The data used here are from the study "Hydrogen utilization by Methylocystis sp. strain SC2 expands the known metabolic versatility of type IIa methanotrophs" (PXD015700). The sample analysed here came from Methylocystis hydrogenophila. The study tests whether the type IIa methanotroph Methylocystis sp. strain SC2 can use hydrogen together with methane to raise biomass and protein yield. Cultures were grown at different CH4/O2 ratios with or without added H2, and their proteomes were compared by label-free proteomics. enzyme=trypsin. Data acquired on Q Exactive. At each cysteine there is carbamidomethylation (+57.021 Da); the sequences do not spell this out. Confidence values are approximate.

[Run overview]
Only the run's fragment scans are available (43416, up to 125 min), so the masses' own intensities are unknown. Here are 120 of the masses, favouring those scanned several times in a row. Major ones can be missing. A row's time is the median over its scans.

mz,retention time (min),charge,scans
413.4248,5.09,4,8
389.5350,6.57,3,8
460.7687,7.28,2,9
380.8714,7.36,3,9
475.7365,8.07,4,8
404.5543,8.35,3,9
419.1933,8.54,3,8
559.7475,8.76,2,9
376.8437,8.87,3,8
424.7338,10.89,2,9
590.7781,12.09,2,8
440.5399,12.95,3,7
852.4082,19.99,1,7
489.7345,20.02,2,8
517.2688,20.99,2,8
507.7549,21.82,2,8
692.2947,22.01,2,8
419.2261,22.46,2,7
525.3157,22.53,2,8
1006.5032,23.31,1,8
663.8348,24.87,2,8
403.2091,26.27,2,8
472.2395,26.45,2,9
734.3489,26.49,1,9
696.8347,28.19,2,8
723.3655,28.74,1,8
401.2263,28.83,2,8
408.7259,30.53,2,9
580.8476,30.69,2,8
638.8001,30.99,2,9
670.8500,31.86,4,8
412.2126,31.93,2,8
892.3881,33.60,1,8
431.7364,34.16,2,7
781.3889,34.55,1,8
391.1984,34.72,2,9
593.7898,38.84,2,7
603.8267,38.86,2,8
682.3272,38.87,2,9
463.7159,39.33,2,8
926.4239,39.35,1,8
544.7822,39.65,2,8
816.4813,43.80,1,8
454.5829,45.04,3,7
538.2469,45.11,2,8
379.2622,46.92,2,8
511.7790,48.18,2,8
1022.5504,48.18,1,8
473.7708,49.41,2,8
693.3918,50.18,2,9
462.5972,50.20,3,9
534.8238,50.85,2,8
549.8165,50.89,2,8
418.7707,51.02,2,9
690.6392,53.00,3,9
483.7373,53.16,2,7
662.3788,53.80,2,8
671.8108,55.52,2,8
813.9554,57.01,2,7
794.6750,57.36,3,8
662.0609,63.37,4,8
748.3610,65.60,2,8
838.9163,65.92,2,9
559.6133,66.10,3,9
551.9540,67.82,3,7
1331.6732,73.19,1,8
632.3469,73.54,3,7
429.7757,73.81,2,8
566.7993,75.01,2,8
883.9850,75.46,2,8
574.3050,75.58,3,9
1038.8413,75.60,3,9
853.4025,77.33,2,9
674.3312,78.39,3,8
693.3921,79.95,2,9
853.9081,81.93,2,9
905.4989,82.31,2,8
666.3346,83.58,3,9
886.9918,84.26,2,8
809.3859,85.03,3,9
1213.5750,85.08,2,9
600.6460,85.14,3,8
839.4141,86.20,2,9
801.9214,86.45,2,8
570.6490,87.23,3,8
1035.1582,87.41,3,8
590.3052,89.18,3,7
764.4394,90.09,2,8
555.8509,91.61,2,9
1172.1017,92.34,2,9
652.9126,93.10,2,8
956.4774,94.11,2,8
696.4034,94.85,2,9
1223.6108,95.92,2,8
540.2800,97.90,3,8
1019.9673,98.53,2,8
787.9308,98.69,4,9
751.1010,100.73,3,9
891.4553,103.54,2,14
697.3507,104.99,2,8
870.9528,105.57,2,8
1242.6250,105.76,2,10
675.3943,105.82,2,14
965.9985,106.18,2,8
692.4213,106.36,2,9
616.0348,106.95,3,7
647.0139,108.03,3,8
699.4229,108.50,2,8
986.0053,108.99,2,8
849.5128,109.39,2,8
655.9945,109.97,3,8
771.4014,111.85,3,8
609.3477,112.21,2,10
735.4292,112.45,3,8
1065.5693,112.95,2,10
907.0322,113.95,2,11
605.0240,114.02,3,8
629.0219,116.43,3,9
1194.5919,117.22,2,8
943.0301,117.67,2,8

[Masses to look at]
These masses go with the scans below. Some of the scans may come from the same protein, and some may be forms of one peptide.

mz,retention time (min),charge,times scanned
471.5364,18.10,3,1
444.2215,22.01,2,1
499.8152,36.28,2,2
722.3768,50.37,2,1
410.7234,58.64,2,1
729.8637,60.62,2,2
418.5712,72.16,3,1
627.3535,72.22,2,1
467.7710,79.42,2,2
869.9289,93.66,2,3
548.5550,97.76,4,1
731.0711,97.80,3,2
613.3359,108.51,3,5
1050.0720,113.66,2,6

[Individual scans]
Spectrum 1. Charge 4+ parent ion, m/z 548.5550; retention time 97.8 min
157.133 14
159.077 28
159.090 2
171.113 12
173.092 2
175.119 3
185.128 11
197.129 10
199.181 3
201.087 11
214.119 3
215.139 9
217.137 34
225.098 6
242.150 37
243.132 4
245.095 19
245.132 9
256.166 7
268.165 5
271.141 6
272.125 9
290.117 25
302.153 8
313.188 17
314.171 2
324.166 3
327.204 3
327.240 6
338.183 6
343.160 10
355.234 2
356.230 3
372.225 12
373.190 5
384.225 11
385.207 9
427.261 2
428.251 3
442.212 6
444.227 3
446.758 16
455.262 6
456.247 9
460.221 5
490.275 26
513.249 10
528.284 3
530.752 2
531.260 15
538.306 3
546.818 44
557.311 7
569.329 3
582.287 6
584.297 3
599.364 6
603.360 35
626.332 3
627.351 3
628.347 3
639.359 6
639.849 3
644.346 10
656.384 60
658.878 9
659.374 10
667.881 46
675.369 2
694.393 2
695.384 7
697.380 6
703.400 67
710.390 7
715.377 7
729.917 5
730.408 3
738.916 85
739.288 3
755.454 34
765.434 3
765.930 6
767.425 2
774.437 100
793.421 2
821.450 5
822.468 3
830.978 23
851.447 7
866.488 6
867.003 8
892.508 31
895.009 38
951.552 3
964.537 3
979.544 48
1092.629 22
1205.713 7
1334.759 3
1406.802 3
Peak labels: 372.225 y3 +PQK, 599.364 y5 +AR, 656.384 y6 +G, 755.454 y7 +V, 892.508 y8 +H, 446.758 y8 2+, 979.544 y9 +S, 490.275 y9 2+, 1092.629 y10 +I, 546.818 y10 2+, 1205.713 y11 +I, 603.360 y11 2+, 1334.759 y12 +E, 667.881 y12 2+, 703.400 y13 2+ +A, 738.916 y14 2+ +A, 774.437 y15 2+ +A, 830.978 y16 2+ +L, 895.009 y18 2+ +GA, 951.552 y19 2+ +L, 159.077 b2 +SA, 290.117 b3 +M, 460.221 b5 +LG, 531.260 b6 +A, 644.346 b7 +L, 715.377 b8 +A, 639.359 y6-NH3, 538.306 y10-NH3 2+, 658.878 y12-H2O 2+, 659.374 y12-NH3 2+, 694.393 y13-H2O 2+, 729.917 y14-H2O 2+, 730.408 y14-NH3 2+, 765.434 y15-H2O 2+, 765.930 y15-NH3 2+, 822.468 y16-NH3 2+, 442.212 b5-H2O, 513.249 b6-H2O, 626.332 b7-H2O, 157.133 internal AL-CO, 171.113 internal LG, 173.092 internal AE-CO, 185.128 internal AL, 201.087 internal AE, 214.119 internal AAA, 215.139 internal EI-CO, 217.137 internal ML-CO, 225.098 internal SH, 242.150 internal LGA, 243.132 internal EI, 245.132 internal ML, 256.166 internal ALA, 272.125 internal AAE, 302.153 internal MLG, 313.188 internal GALA, 314.171 internal AEI, 324.166 internal SHV, 327.204 internal ALAA, 338.183 internal ISH, 343.160 internal AAAE, 355.234 internal LGAL, 373.190 internal AMLG, 385.207 internal AAEI
Best candidate: SAMLGALAAAEIISHVGARPQK, 99%
Protein: Adenosine kinase (F7D13_08790, A0ABX6EHK6, Methylocystis rosea)

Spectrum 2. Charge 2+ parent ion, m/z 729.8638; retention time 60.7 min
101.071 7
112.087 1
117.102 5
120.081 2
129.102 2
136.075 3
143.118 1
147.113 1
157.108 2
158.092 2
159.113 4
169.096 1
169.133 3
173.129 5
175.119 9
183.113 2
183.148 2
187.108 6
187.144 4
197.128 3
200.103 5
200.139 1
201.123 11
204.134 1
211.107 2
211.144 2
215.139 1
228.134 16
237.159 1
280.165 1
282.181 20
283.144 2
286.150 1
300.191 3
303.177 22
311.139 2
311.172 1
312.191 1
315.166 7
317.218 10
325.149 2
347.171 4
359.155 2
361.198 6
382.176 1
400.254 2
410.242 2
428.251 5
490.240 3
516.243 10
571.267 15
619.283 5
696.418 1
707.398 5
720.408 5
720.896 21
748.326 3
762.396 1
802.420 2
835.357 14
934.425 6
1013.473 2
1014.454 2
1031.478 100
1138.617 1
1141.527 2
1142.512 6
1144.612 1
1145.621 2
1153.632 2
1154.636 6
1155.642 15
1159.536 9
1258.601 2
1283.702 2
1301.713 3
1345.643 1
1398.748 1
Peak labels: none
Best candidate: no confident match

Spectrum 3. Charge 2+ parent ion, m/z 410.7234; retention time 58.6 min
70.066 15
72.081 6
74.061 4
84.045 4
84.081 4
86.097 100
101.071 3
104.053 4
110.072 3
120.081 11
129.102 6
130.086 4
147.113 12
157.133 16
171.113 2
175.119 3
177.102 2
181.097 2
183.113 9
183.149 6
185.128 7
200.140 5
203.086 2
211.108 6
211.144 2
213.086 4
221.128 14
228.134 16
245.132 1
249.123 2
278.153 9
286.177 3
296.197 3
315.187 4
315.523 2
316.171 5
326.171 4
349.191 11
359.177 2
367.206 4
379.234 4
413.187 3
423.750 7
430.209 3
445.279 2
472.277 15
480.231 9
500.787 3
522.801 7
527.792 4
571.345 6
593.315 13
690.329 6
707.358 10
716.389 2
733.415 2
Peak labels: 147.113 y1 +K, 278.153 y2 +M, 349.191 y3 +A, 480.231 y4 +M, 593.315 y5 +L, 707.358 y6 +N, 228.134 b2 +LN, 129.102 y1-H2O, 130.086 y1-NH3, 690.329 y6-NH3, 211.108 b2-NH3, 200.140 a2, 203.086 internal MA, 245.132 internal LM, 316.171 internal LMA, 359.177 internal NLM, 430.209 internal NLMA, 84.081 K-NH3 immonium, 86.097 L/I immonium, 104.053 M immonium
Best candidate: LNLMAMK, 99%
Protein: EVE domain-containing protein (F7D13_05220, A0ABX6EHQ2, Methylocystis rosea)

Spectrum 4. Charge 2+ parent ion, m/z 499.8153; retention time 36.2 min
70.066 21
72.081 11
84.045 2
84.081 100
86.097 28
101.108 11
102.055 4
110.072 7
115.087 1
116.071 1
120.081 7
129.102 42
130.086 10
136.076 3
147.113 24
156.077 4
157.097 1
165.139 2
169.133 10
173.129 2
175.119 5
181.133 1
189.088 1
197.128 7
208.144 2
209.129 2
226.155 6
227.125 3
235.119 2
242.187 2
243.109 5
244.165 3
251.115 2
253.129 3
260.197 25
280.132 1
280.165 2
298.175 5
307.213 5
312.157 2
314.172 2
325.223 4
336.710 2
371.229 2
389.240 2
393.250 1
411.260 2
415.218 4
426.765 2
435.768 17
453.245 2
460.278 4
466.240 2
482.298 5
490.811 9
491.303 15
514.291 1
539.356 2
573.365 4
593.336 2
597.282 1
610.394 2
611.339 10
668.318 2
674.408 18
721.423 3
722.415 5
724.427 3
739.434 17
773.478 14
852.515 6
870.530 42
Peak labels: 147.113 y1 +K, 260.197 y2 +I, 389.240 y3 +E, 460.278 y4 +A, 573.365 y5 +L, 674.408 y6 +T, 773.478 y7 +V, 870.530 y8 +P, 435.768 y8 2+, 226.155 b2 +KP, 325.223 b3 +V, 539.356 b5 +TL, 610.394 b6 +A, 739.434 b7 +E, 852.515 b8 +I, 426.765 b8 2+, 129.102 y1-H2O, 130.086 y1-NH3, 242.187 y2-H2O, 371.229 y3-H2O, 208.144 b2-H2O, 209.129 b2-NH3, 307.213 b3-H2O, 721.423 b7-H2O, 722.415 b7-NH3, 101.108 a1, 490.811 parent-H2O 2+, 491.303 parent-NH3 2+, 169.133 internal PV-CO, 197.128 internal PV, 280.165 internal PVT-H2O, 298.175 internal PVT, 314.172 internal LAE, 411.260 internal PVTL, 415.218 internal TLAE, 482.298 internal PVTLA, 611.339 internal PVTLAE, 70.066 P immonium, 72.081 V immonium, 84.045 E-H2O immonium, 84.081 K-NH3 immonium, 86.097 L/I immonium, 102.055 E immonium
Best candidate: KPVTLAEIK, 99%
Protein: EVE domain-containing protein (F7D13_05220, A0ABX6EHQ2, Methylocystis rosea)

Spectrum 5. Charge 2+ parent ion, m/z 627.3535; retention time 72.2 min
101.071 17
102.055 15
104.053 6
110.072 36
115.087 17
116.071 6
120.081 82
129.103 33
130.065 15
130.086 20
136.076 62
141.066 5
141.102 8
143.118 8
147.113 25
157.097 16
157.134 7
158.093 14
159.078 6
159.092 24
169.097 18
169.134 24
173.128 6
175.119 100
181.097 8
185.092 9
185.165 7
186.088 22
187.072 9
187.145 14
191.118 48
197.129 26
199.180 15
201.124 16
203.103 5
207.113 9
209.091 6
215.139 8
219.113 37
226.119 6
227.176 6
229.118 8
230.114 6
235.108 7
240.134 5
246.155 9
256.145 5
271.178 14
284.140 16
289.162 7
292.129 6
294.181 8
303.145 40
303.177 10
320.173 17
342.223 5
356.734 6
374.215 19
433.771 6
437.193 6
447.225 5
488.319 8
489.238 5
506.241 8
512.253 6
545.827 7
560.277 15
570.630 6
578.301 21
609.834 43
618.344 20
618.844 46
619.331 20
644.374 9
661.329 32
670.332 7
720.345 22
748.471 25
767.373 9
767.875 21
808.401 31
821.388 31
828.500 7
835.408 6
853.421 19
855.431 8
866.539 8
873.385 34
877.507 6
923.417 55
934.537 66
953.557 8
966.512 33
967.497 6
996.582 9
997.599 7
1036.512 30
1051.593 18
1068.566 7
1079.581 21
Peak labels: 175.119 y1 +R, 488.319 y4 +SLI, 748.471 y6 +FL, 877.507 y7 +E, 934.537 y8 +G, 545.827 y9 2+ +R, 320.173 b2 +YR, 506.241 b4 +GE, 853.421 b7 +FLS, 966.512 b8 +L, 1079.581 b9 +I, 158.093 y1-NH3, 271.178 y2-NH3, 303.145 b2-NH3, 835.408 b7-H2O, 1051.593 a9, 618.344 parent-H2O 2+, 618.844 parent-NH3 2+, 447.225 internal GEFL, 102.055 E immonium, 120.081 F immonium, 136.076 Y immonium
Best candidate: YRGEFLSLIR, 99%
Protein: Adenosine kinase (F7D13_08790, A0ABX6EHK6, Methylocystis rosea)

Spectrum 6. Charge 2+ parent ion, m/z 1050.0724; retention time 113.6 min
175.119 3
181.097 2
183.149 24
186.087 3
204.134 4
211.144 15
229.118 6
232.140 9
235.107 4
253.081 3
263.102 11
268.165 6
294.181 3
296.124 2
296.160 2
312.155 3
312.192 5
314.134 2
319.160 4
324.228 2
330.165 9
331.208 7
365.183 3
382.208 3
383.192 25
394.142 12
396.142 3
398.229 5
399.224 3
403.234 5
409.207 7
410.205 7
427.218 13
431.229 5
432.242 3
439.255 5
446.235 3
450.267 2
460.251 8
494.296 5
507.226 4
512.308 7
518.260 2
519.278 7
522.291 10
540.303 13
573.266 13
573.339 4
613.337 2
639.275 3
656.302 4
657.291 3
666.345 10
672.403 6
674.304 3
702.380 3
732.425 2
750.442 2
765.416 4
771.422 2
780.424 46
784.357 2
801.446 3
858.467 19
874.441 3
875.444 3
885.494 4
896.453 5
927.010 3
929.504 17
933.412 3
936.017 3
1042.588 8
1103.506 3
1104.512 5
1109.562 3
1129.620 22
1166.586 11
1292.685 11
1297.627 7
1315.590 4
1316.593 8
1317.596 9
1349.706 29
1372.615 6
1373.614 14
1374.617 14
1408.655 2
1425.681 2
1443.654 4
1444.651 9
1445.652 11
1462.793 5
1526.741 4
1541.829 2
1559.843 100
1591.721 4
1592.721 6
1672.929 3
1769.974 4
Peak labels: none
Best candidate: unidentified

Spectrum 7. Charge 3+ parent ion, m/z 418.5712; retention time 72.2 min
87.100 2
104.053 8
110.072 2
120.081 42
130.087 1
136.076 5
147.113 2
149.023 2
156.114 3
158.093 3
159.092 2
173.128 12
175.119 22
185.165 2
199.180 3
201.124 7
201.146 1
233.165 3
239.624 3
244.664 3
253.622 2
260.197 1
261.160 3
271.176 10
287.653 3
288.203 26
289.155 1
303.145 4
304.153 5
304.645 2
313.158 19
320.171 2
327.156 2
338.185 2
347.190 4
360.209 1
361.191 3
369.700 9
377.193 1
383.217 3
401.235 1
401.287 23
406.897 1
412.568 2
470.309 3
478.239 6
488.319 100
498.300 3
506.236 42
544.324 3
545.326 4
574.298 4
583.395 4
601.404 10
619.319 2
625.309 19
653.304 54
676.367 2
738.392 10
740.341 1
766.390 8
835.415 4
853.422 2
The same neutral mass as scan 5, in a different charge state and at about the same time. Recurring here: that scan's b2, b4, b7, y1 and y4.
Peak labels: 175.119 y1 +R, 288.203 y2 +I, 401.287 y3 +L, 201.146 y3 2+, 488.319 y4 +S, 244.664 y4 2+, 601.404 y5 +L, 320.171 b2 +YR, 377.193 b3 +G, 506.236 b4 +E, 253.622 b4 2+, 653.304 b5 +F, 327.156 b5 2+, 766.390 b6 +L, 853.422 b7 +S, 158.093 y1-NH3, 271.176 y2-NH3, 470.309 y4-H2O, 583.395 y5-H2O, 303.145 b2-NH3, 835.415 b7-H2O, 478.239 a4, 625.309 a5, 738.392 a6, 412.568 parent-H2O 3+, 173.128 internal LS-CO, 201.124 internal LS, 233.165 internal FL-CO, 261.160 internal FL, 120.081 F immonium, 136.076 Y immonium
Best candidate: YRGEFLSLIR, 99%
Protein: Adenosine kinase (F7D13_08790, A0ABX6EHK6, Methylocystis rosea)

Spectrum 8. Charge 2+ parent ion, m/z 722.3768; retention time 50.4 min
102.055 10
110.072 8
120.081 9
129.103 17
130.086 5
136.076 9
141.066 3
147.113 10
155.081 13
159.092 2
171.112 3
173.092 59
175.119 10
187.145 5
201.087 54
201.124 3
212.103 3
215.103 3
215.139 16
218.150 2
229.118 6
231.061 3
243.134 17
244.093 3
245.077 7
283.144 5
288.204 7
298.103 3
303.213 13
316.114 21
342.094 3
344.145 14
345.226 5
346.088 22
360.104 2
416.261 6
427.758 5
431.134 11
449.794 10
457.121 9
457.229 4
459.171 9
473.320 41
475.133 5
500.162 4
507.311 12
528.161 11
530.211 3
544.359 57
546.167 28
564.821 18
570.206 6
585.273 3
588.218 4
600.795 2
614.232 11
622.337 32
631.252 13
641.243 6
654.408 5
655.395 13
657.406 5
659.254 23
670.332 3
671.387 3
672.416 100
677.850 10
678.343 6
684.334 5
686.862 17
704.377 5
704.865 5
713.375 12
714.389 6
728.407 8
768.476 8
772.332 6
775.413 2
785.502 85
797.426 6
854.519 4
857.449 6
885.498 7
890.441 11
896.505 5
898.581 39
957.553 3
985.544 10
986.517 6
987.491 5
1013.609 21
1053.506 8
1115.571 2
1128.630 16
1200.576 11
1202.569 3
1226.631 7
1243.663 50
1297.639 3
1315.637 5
Peak labels: 147.113 y1 +K, 303.213 y2 +R, 473.320 y4 +GL, 544.359 y5 +A, 672.416 y6 +Q, 785.502 y7 +L, 898.581 y8 +L, 449.794 y8 2+, 1013.609 y9 +D, 507.311 y9 2+, 1128.630 y10 +D, 564.821 y10 2+, 1243.663 y11 +D, 622.337 y11 2+, 686.862 y12 2+ +E, 201.087 b2 +AE, 316.114 b3 +D, 546.167 b5 +DD, 659.254 b6 +L, 772.332 b7 +L, 1297.639 b12, 129.103 y1-H2O, 130.086 y1-NH3, 655.395 y6-NH3, 768.476 y7-NH3, 1226.631 y11-NH3, 677.850 y12-H2O 2+, 678.343 y12-NH3 2+, 298.103 b3-H2O, 528.161 b5-H2O, 641.243 b6-H2O, 173.092 a2, 713.375 parent-H2O 2+, 171.112 internal GL, 201.124 internal DL-CO, 229.118 internal DL, 231.061 internal DD, 245.077 internal ED, 342.094 internal EDD-H2O, 344.145 internal DDL, 346.088 internal DDD, 360.104 internal EDD, 457.229 internal DDLL, 459.171 internal DDDL, 475.133 internal EDDD, 102.055 E immonium
Best candidate: AEDDDLLQAGLRK, 99%
Protein: Adenosine kinase (F7D13_08790, A0ABX6EHK6, Methylocystis rosea)

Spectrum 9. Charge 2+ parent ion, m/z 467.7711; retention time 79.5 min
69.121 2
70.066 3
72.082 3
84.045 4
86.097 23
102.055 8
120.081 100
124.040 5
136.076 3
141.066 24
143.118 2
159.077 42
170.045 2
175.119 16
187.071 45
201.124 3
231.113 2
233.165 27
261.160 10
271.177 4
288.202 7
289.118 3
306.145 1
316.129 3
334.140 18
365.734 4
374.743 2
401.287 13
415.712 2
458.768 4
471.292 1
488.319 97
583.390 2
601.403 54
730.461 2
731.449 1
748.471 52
Relative to scan 7, this peptide measures about 319.16 Da lighter. Shared peaks include that scan's y1, y2, y3, y4 and y5. Shifted by that mass: scan 7's b4 to 187.071 (b2 here), b5 to 334.140 (b3 here).
Peak labels: 175.119 y1 +R, 288.202 y2 +I, 401.287 y3 +L, 488.319 y4 +S, 601.403 y5 +L, 748.471 y6 +F, 374.743 y6 2+, 187.071 b2 +GE, 334.140 b3 +F, 271.177 y2-NH3, 471.292 y4-NH3, 583.390 y5-H2O, 730.461 y6-H2O, 731.449 y6-NH3, 365.734 y6-H2O 2+, 316.129 b3-H2O, 159.077 a2, 306.145 a3, 458.768 parent-H2O 2+, 201.124 internal LS, 233.165 internal FL-CO, 261.160 internal FL, 84.045 E-H2O immonium, 86.097 L/I immonium, 102.055 E immonium, 120.081 F immonium
Best candidate: GEFLSLIR, 99%
Protein: Adenosine kinase (F7D13_08790, A0ABX6EHK6, Methylocystis rosea)

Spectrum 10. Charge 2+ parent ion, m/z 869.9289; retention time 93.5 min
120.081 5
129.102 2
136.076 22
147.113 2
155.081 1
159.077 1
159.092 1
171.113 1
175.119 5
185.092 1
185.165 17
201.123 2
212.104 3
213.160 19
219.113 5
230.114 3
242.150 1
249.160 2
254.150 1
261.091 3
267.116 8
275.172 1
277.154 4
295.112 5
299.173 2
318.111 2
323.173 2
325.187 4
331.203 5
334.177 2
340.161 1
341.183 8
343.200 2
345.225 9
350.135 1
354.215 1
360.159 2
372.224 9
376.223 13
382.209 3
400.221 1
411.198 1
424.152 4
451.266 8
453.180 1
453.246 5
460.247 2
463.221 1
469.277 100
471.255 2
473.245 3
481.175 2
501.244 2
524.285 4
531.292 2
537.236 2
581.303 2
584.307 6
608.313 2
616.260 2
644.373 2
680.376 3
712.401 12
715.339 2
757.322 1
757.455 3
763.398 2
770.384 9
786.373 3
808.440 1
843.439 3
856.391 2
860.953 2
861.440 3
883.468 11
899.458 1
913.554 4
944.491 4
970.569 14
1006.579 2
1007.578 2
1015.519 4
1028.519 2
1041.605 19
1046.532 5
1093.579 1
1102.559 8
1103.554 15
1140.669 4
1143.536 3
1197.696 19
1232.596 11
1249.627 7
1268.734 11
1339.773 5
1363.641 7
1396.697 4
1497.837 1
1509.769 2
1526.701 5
Peak labels: 147.113 y1 +K, 275.172 y3 +GA, 372.224 y4 +P, 469.277 y5 +P, 584.307 y6 +D, 770.384 y7 +W, 883.468 y8 +L, 1046.532 y9 +Y, 1103.554 y10 +G, 1232.596 y11 +E, 1363.641 y12 +M, 1526.701 y13 +Y, 213.160 b2 +VL, 376.223 b3 +Y, 856.391 b7, 129.102 y1-H2O, 201.123 y2-NH3, 354.215 y4-H2O, 1028.519 y9-H2O, 185.165 a2, 155.081 internal PG, 249.160 internal LY-CO, 261.091 internal ME, 267.116 internal YM-CO, 277.154 internal LY, 295.112 internal YM, 318.111 internal MEG, 323.173 internal PPGA, 334.177 internal GYL, 350.135 internal EGY, 424.152 internal YME, 463.221 internal EGYL, 481.175 internal YMEG, 537.236 internal LYME, 136.076 Y immonium, 159.092 W immonium
Best candidate: VLYMEGYLWDPPGAK, 99%
Protein: Adenosine kinase (F7D13_08790, A0ABX6EHK6, Methylocystis rosea)
Likely interfering peptide: GALGTAAGVAGGVLLADGIR [z=2] - 175.119 y1, 242.150 b3, 299.173 b4, 345.225 y3, 400.221 b5, 471.255 b6, 531.292 y5, 644.373 y6, 757.455 y7, 970.569 y10, 1041.605 y11, 1140.669 y12, 1197.696 y13, 1268.734 y14, 1339.773 y15, 1497.837 y17

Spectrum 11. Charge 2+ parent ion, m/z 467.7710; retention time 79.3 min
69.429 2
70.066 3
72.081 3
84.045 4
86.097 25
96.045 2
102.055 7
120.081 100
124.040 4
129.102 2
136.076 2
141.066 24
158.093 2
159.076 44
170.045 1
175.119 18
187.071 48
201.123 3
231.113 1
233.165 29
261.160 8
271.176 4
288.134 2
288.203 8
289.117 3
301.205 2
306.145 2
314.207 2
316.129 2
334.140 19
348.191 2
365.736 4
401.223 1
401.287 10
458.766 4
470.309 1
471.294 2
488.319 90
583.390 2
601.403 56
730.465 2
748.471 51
Same precursor as scan 9 and at about the same time. The peaks in common include that scan's b2, b3, y1, y2, y3, y4, y5 and y6.
Peak labels: 175.119 y1 +R, 288.203 y2 +I, 401.287 y3 +L, 488.319 y4 +S, 601.403 y5 +L, 301.205 y5 2+, 748.471 y6 +F, 187.071 b2 +GE, 334.140 b3 +F, 158.093 y1-NH3, 271.176 y2-NH3, 470.309 y4-H2O, 471.294 y4-NH3, 583.390 y5-H2O, 730.465 y6-H2O, 365.736 y6-H2O 2+, 316.129 b3-H2O, 159.076 a2, 306.145 a3, 458.766 parent-H2O 2+, 201.123 internal LS, 233.165 internal FL-CO, 261.160 internal FL, 314.207 internal LSL, 348.191 internal FLS, 84.045 E-H2O immonium, 86.097 L/I immonium, 102.055 E immonium, 120.081 F immonium
Best candidate: GEFLSLIR, 99%
Protein: Adenosine kinase (F7D13_08790, A0ABX6EHK6, Methylocystis rosea)

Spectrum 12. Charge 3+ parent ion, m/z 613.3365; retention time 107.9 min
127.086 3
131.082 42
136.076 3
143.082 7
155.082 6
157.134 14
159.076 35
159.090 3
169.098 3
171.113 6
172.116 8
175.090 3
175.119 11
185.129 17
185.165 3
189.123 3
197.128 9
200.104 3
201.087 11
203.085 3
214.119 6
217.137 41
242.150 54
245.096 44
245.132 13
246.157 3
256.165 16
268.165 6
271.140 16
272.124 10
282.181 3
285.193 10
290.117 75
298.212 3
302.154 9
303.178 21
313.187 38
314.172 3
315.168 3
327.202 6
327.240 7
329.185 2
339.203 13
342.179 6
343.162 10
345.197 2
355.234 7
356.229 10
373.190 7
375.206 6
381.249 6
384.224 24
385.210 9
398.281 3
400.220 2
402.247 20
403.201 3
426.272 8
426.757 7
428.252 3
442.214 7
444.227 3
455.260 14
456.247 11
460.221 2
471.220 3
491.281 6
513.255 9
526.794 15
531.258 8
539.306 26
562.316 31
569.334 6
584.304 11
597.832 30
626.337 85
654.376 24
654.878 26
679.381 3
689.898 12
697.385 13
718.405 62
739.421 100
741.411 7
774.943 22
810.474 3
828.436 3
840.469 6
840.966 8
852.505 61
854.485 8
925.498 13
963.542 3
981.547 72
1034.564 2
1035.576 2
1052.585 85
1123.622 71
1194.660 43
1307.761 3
Against scan 1, this peptide measures about 353.20 Da lighter. The peaks in common include that scan's b2, b3, b5 and b6. Shifted by that mass: that scan's y5 to 246.157 (y2 here), y6 to 303.178 (y3 here), y7 to 402.247 (y4 here), y8 to 539.306 (y5 here), y9 to 626.337 (y6 here).
Peak labels: 175.119 y1 +R, 246.157 y2 +A, 303.178 y3 +G, 402.247 y4 +V, 539.306 y5 +H, 626.337 y6 +S, 739.421 y7 +I, 852.505 y8 +I, 426.757 y8 2+, 981.547 y9 +E, 491.281 y9 2+, 1052.585 y10 +A, 526.794 y10 2+, 1123.622 y11 +A, 562.316 y11 2+, 1194.660 y12 +A, 597.832 y12 2+, 654.376 y13 2+ +L, 689.898 y14 2+ +A, 718.405 y15 2+ +G, 774.943 y16 2+ +L, 840.469 y17 2+ +M, 159.076 b2 +SA, 290.117 b3 +M, 403.201 b4 +L, 460.221 b5 +G, 531.258 b6 +A, 963.542 y9-H2O, 442.214 b5-H2O, 513.255 b6-H2O, 131.082 a2, 375.206 a4, 143.082 internal AA, 157.134 internal AL-CO, 171.113 internal LG, 175.090 internal AM-CO, 185.129 internal AL, 201.087 internal AE, 203.085 internal AM, 214.119 internal AAA, 217.137 internal ML-CO, 242.150 internal LGA, 245.132 internal ML, 256.165 internal ALA, 272.124 internal AAE, 302.154 internal MLG, 313.187 internal GALA, 314.172 internal AEI, 327.202 internal ALAA, 343.162 internal AAAE, 355.234 internal LGAL, 373.190 internal AMLG, 385.210 internal AAEI, 654.878 y13 2+ isotope, 840.966 y17 2+ isotope
Best candidate: SAMLGALAAAEIISHVGAR, 99%
Protein: Adenosine kinase (F7D13_08790, A0ABX6EHK6, Methylocystis rosea)

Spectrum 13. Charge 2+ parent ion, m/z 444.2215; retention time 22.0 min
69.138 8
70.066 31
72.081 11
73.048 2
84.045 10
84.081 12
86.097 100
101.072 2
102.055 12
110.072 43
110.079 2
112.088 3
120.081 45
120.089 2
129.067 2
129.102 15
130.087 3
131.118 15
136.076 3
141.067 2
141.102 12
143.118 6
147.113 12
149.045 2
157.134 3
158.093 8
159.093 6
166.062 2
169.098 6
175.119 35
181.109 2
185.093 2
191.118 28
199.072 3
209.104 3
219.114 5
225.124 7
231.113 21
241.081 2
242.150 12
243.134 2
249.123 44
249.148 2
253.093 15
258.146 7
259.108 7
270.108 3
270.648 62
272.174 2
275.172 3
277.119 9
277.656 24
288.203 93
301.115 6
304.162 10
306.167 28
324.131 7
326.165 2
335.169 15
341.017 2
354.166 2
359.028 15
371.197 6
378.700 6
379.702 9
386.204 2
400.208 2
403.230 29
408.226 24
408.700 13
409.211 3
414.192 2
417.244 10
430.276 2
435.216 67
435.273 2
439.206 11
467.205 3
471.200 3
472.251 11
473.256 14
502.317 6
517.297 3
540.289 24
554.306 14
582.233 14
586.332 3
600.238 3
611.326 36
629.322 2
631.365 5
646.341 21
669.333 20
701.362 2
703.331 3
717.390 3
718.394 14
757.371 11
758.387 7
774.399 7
Peak labels: 175.119 y1 +R, 288.203 y2 +I, 403.230 y3 +D, 540.289 y4 +H, 270.648 y4 2+, 611.326 y5 +A, 306.167 y5 2+, 379.702 y6 2+ +F, 277.119 b2 +EF, 600.238 b5 +AHD, 158.093 y1-NH3, 386.204 y3-NH3, 259.108 b2-H2O, 467.205 b4-H2O, 582.233 b5-H2O, 102.055 a1, 249.123 a2, 435.216 parent-H2O 2+, 181.109 internal AH-CO, 191.118 internal FA-CO, 209.104 internal AH, 219.114 internal FA, 253.093 internal HD, 324.131 internal AHD, 471.200 internal FAHD, 84.045 E-H2O immonium, 86.097 L/I immonium, 110.072 H immonium, 112.088 R-NH3 immonium, 120.081 F immonium
Best candidate: EFAHDIR, 99%
Protein: Adenosine kinase (F7D13_08790, A0ABX6EHK6, Methylocystis rosea)

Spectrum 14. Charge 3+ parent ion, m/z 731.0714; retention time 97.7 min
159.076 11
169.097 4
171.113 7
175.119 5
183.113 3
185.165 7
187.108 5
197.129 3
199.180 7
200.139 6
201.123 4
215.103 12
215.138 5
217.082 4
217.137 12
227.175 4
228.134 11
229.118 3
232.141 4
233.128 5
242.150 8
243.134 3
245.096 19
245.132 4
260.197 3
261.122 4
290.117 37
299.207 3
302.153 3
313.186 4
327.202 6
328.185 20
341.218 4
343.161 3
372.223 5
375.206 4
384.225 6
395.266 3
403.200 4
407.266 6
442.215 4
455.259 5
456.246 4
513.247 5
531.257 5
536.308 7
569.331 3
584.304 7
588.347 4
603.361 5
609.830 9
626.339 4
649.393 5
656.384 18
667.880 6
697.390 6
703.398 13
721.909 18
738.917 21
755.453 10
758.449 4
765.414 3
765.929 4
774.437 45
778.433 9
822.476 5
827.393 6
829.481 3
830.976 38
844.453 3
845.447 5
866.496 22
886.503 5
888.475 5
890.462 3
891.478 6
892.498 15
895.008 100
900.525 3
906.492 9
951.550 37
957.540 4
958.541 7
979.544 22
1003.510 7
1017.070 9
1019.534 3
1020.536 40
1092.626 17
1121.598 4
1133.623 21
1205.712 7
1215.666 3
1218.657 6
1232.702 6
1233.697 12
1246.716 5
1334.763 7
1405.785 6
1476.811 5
The same neutral mass as scan 1, in a different charge state and at about the same time. Shared peaks include that scan's y12, y12 2+, y13 2+, y14 2+, y15 2+, y16 2+, y18 2+ and y19 2+.
Peak labels: 372.223 y3 +PQK, 656.384 y6 +GAR, 755.453 y7 +V, 979.544 y9 +SH, 1092.626 y10 +I, 1205.712 y11 +I, 603.361 y11 2+, 1334.763 y12 +E, 667.880 y12 2+, 1405.785 y13 +A, 703.398 y13 2+, 738.917 y14 2+ +A, 774.437 y15 2+ +A, 830.976 y16 2+ +L, 866.496 y17 2+ +A, 895.008 y18 2+ +G, 951.550 y19 2+ +L, 1017.070 y20 2+ +M, 159.076 b2 +SA, 290.117 b3 +M, 403.200 b4 +L, 531.257 b6 +GA, 765.929 y15-NH3 2+, 442.215 b5-H2O, 513.247 b6-H2O, 626.339 b7-H2O, 375.206 a4, 171.113 internal LG, 183.113 internal IS-H2O, 199.180 internal II-CO, 201.123 internal IS, 215.138 internal EI-CO, 217.137 internal ML-CO, 227.175 internal II, 228.134 internal VGA, 242.150 internal LGA, 243.134 internal EI, 245.132 internal ML, 302.153 internal MLG, 313.186 internal GALA, 327.202 internal ALAA, 343.161 internal AAAE
Best candidate: SAMLGALAAAEIISHVGARPQK, 99%
Protein: Adenosine kinase (F7D13_08790, A0ABX6EHK6, Methylocystis rosea)

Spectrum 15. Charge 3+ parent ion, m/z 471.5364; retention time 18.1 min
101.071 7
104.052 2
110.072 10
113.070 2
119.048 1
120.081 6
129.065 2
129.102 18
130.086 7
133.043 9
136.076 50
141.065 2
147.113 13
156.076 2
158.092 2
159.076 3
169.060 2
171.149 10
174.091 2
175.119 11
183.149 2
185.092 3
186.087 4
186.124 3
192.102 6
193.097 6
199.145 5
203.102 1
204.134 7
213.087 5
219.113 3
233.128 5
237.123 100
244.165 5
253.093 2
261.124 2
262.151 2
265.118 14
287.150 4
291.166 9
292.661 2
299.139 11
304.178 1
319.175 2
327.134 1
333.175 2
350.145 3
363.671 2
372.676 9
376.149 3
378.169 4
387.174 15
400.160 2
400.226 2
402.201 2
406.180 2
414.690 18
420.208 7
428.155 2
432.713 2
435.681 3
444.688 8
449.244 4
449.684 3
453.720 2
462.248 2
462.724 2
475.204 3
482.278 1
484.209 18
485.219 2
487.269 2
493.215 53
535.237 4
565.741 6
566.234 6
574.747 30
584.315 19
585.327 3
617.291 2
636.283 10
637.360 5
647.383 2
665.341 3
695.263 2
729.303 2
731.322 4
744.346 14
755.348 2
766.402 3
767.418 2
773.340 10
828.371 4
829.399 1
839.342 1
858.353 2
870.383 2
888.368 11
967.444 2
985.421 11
Peak labels: 147.113 y1 +K, 204.134 y2 +G, 291.166 y3 +S, 420.208 y4 +E, 535.237 y5 +D, 636.283 y6 +T, 773.340 y7 +H, 387.174 y7 2+, 888.368 y8 +D, 444.688 y8 2+, 985.421 y9 +P, 493.215 y9 2+, 574.747 y10 2+ +Y, 265.118 b2 +TY, 129.102 y1-H2O, 130.086 y1-NH3, 186.124 y2-H2O, 402.201 y4-H2O, 378.169 y7-H2O 2+, 435.681 y8-H2O 2+, 484.209 y9-H2O 2+, 565.741 y10-H2O 2+, 566.234 y10-NH3 2+, 237.123 a2, 185.092 internal PD-CO, 213.087 internal PD, 233.128 internal YP-CO, 253.093 internal DH, 261.124 internal YP, 299.139 internal YY-CO, 327.134 internal YY, 350.145 internal PDH, 376.149 internal YPD, 695.263 internal PDHTDE, 110.072 H immonium, 136.076 Y immonium
Best candidate: TYYPDHTDESGK, 99%
Protein: EVE domain-containing protein (F7D13_05220, A0ABX6EHQ2, Methylocystis rosea)

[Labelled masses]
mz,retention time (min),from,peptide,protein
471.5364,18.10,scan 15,TYYPDHTDESGK,EVE domain-containing protein (A0ABX6EHQ2)
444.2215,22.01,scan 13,EFAHDIR,Adenosine kinase (A0ABX6EHK6)
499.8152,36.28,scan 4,KPVTLAEIK,EVE domain-containing protein (A0ABX6EHQ2)
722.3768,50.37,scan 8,AEDDDLLQAGLRK,Adenosine kinase (A0ABX6EHK6)
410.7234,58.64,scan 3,LNLMAMK,EVE domain-containing protein (A0ABX6EHQ2)
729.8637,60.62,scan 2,unlabelled,-
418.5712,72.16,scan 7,YRGEFLSLIR,Adenosine kinase (A0ABX6EHK6)
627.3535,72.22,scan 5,YRGEFLSLIR,Adenosine kinase (A0ABX6EHK6)
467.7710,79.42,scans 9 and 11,GEFLSLIR,Adenosine kinase (A0ABX6EHK6)
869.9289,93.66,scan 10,VLYMEGYLWDPPGAK,Adenosine kinase (A0ABX6EHK6)
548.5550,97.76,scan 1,SAMLGALAAAEIISHVGARPQK,Adenosine kinase (A0ABX6EHK6)
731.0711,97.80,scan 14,SAMLGALAAAEIISHVGARPQK,Adenosine kinase (A0ABX6EHK6)
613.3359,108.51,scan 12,SAMLGALAAAEIISHVGAR,Adenosine kinase (A0ABX6EHK6)
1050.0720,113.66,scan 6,unlabelled,-

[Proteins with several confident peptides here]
- Scans 1, 5, 7, 8, 9, 10, 11, 12, 13 and 14: 7 peptides of Adenosine kinase (F7D13_08790, A0ABX6EHK6, Methylocystis rosea). These scans cover residues 21-33, 90-96, 153-167, 197-206 and 299-320 of its 333 residues.
- Scans 3, 4 and 15: 3 peptides of EVE domain-containing protein (F7D13_05220, A0ABX6EHQ2, Methylocystis rosea). These scans cover residues 38-44, 69-80 and 94-102 of its 139 residues.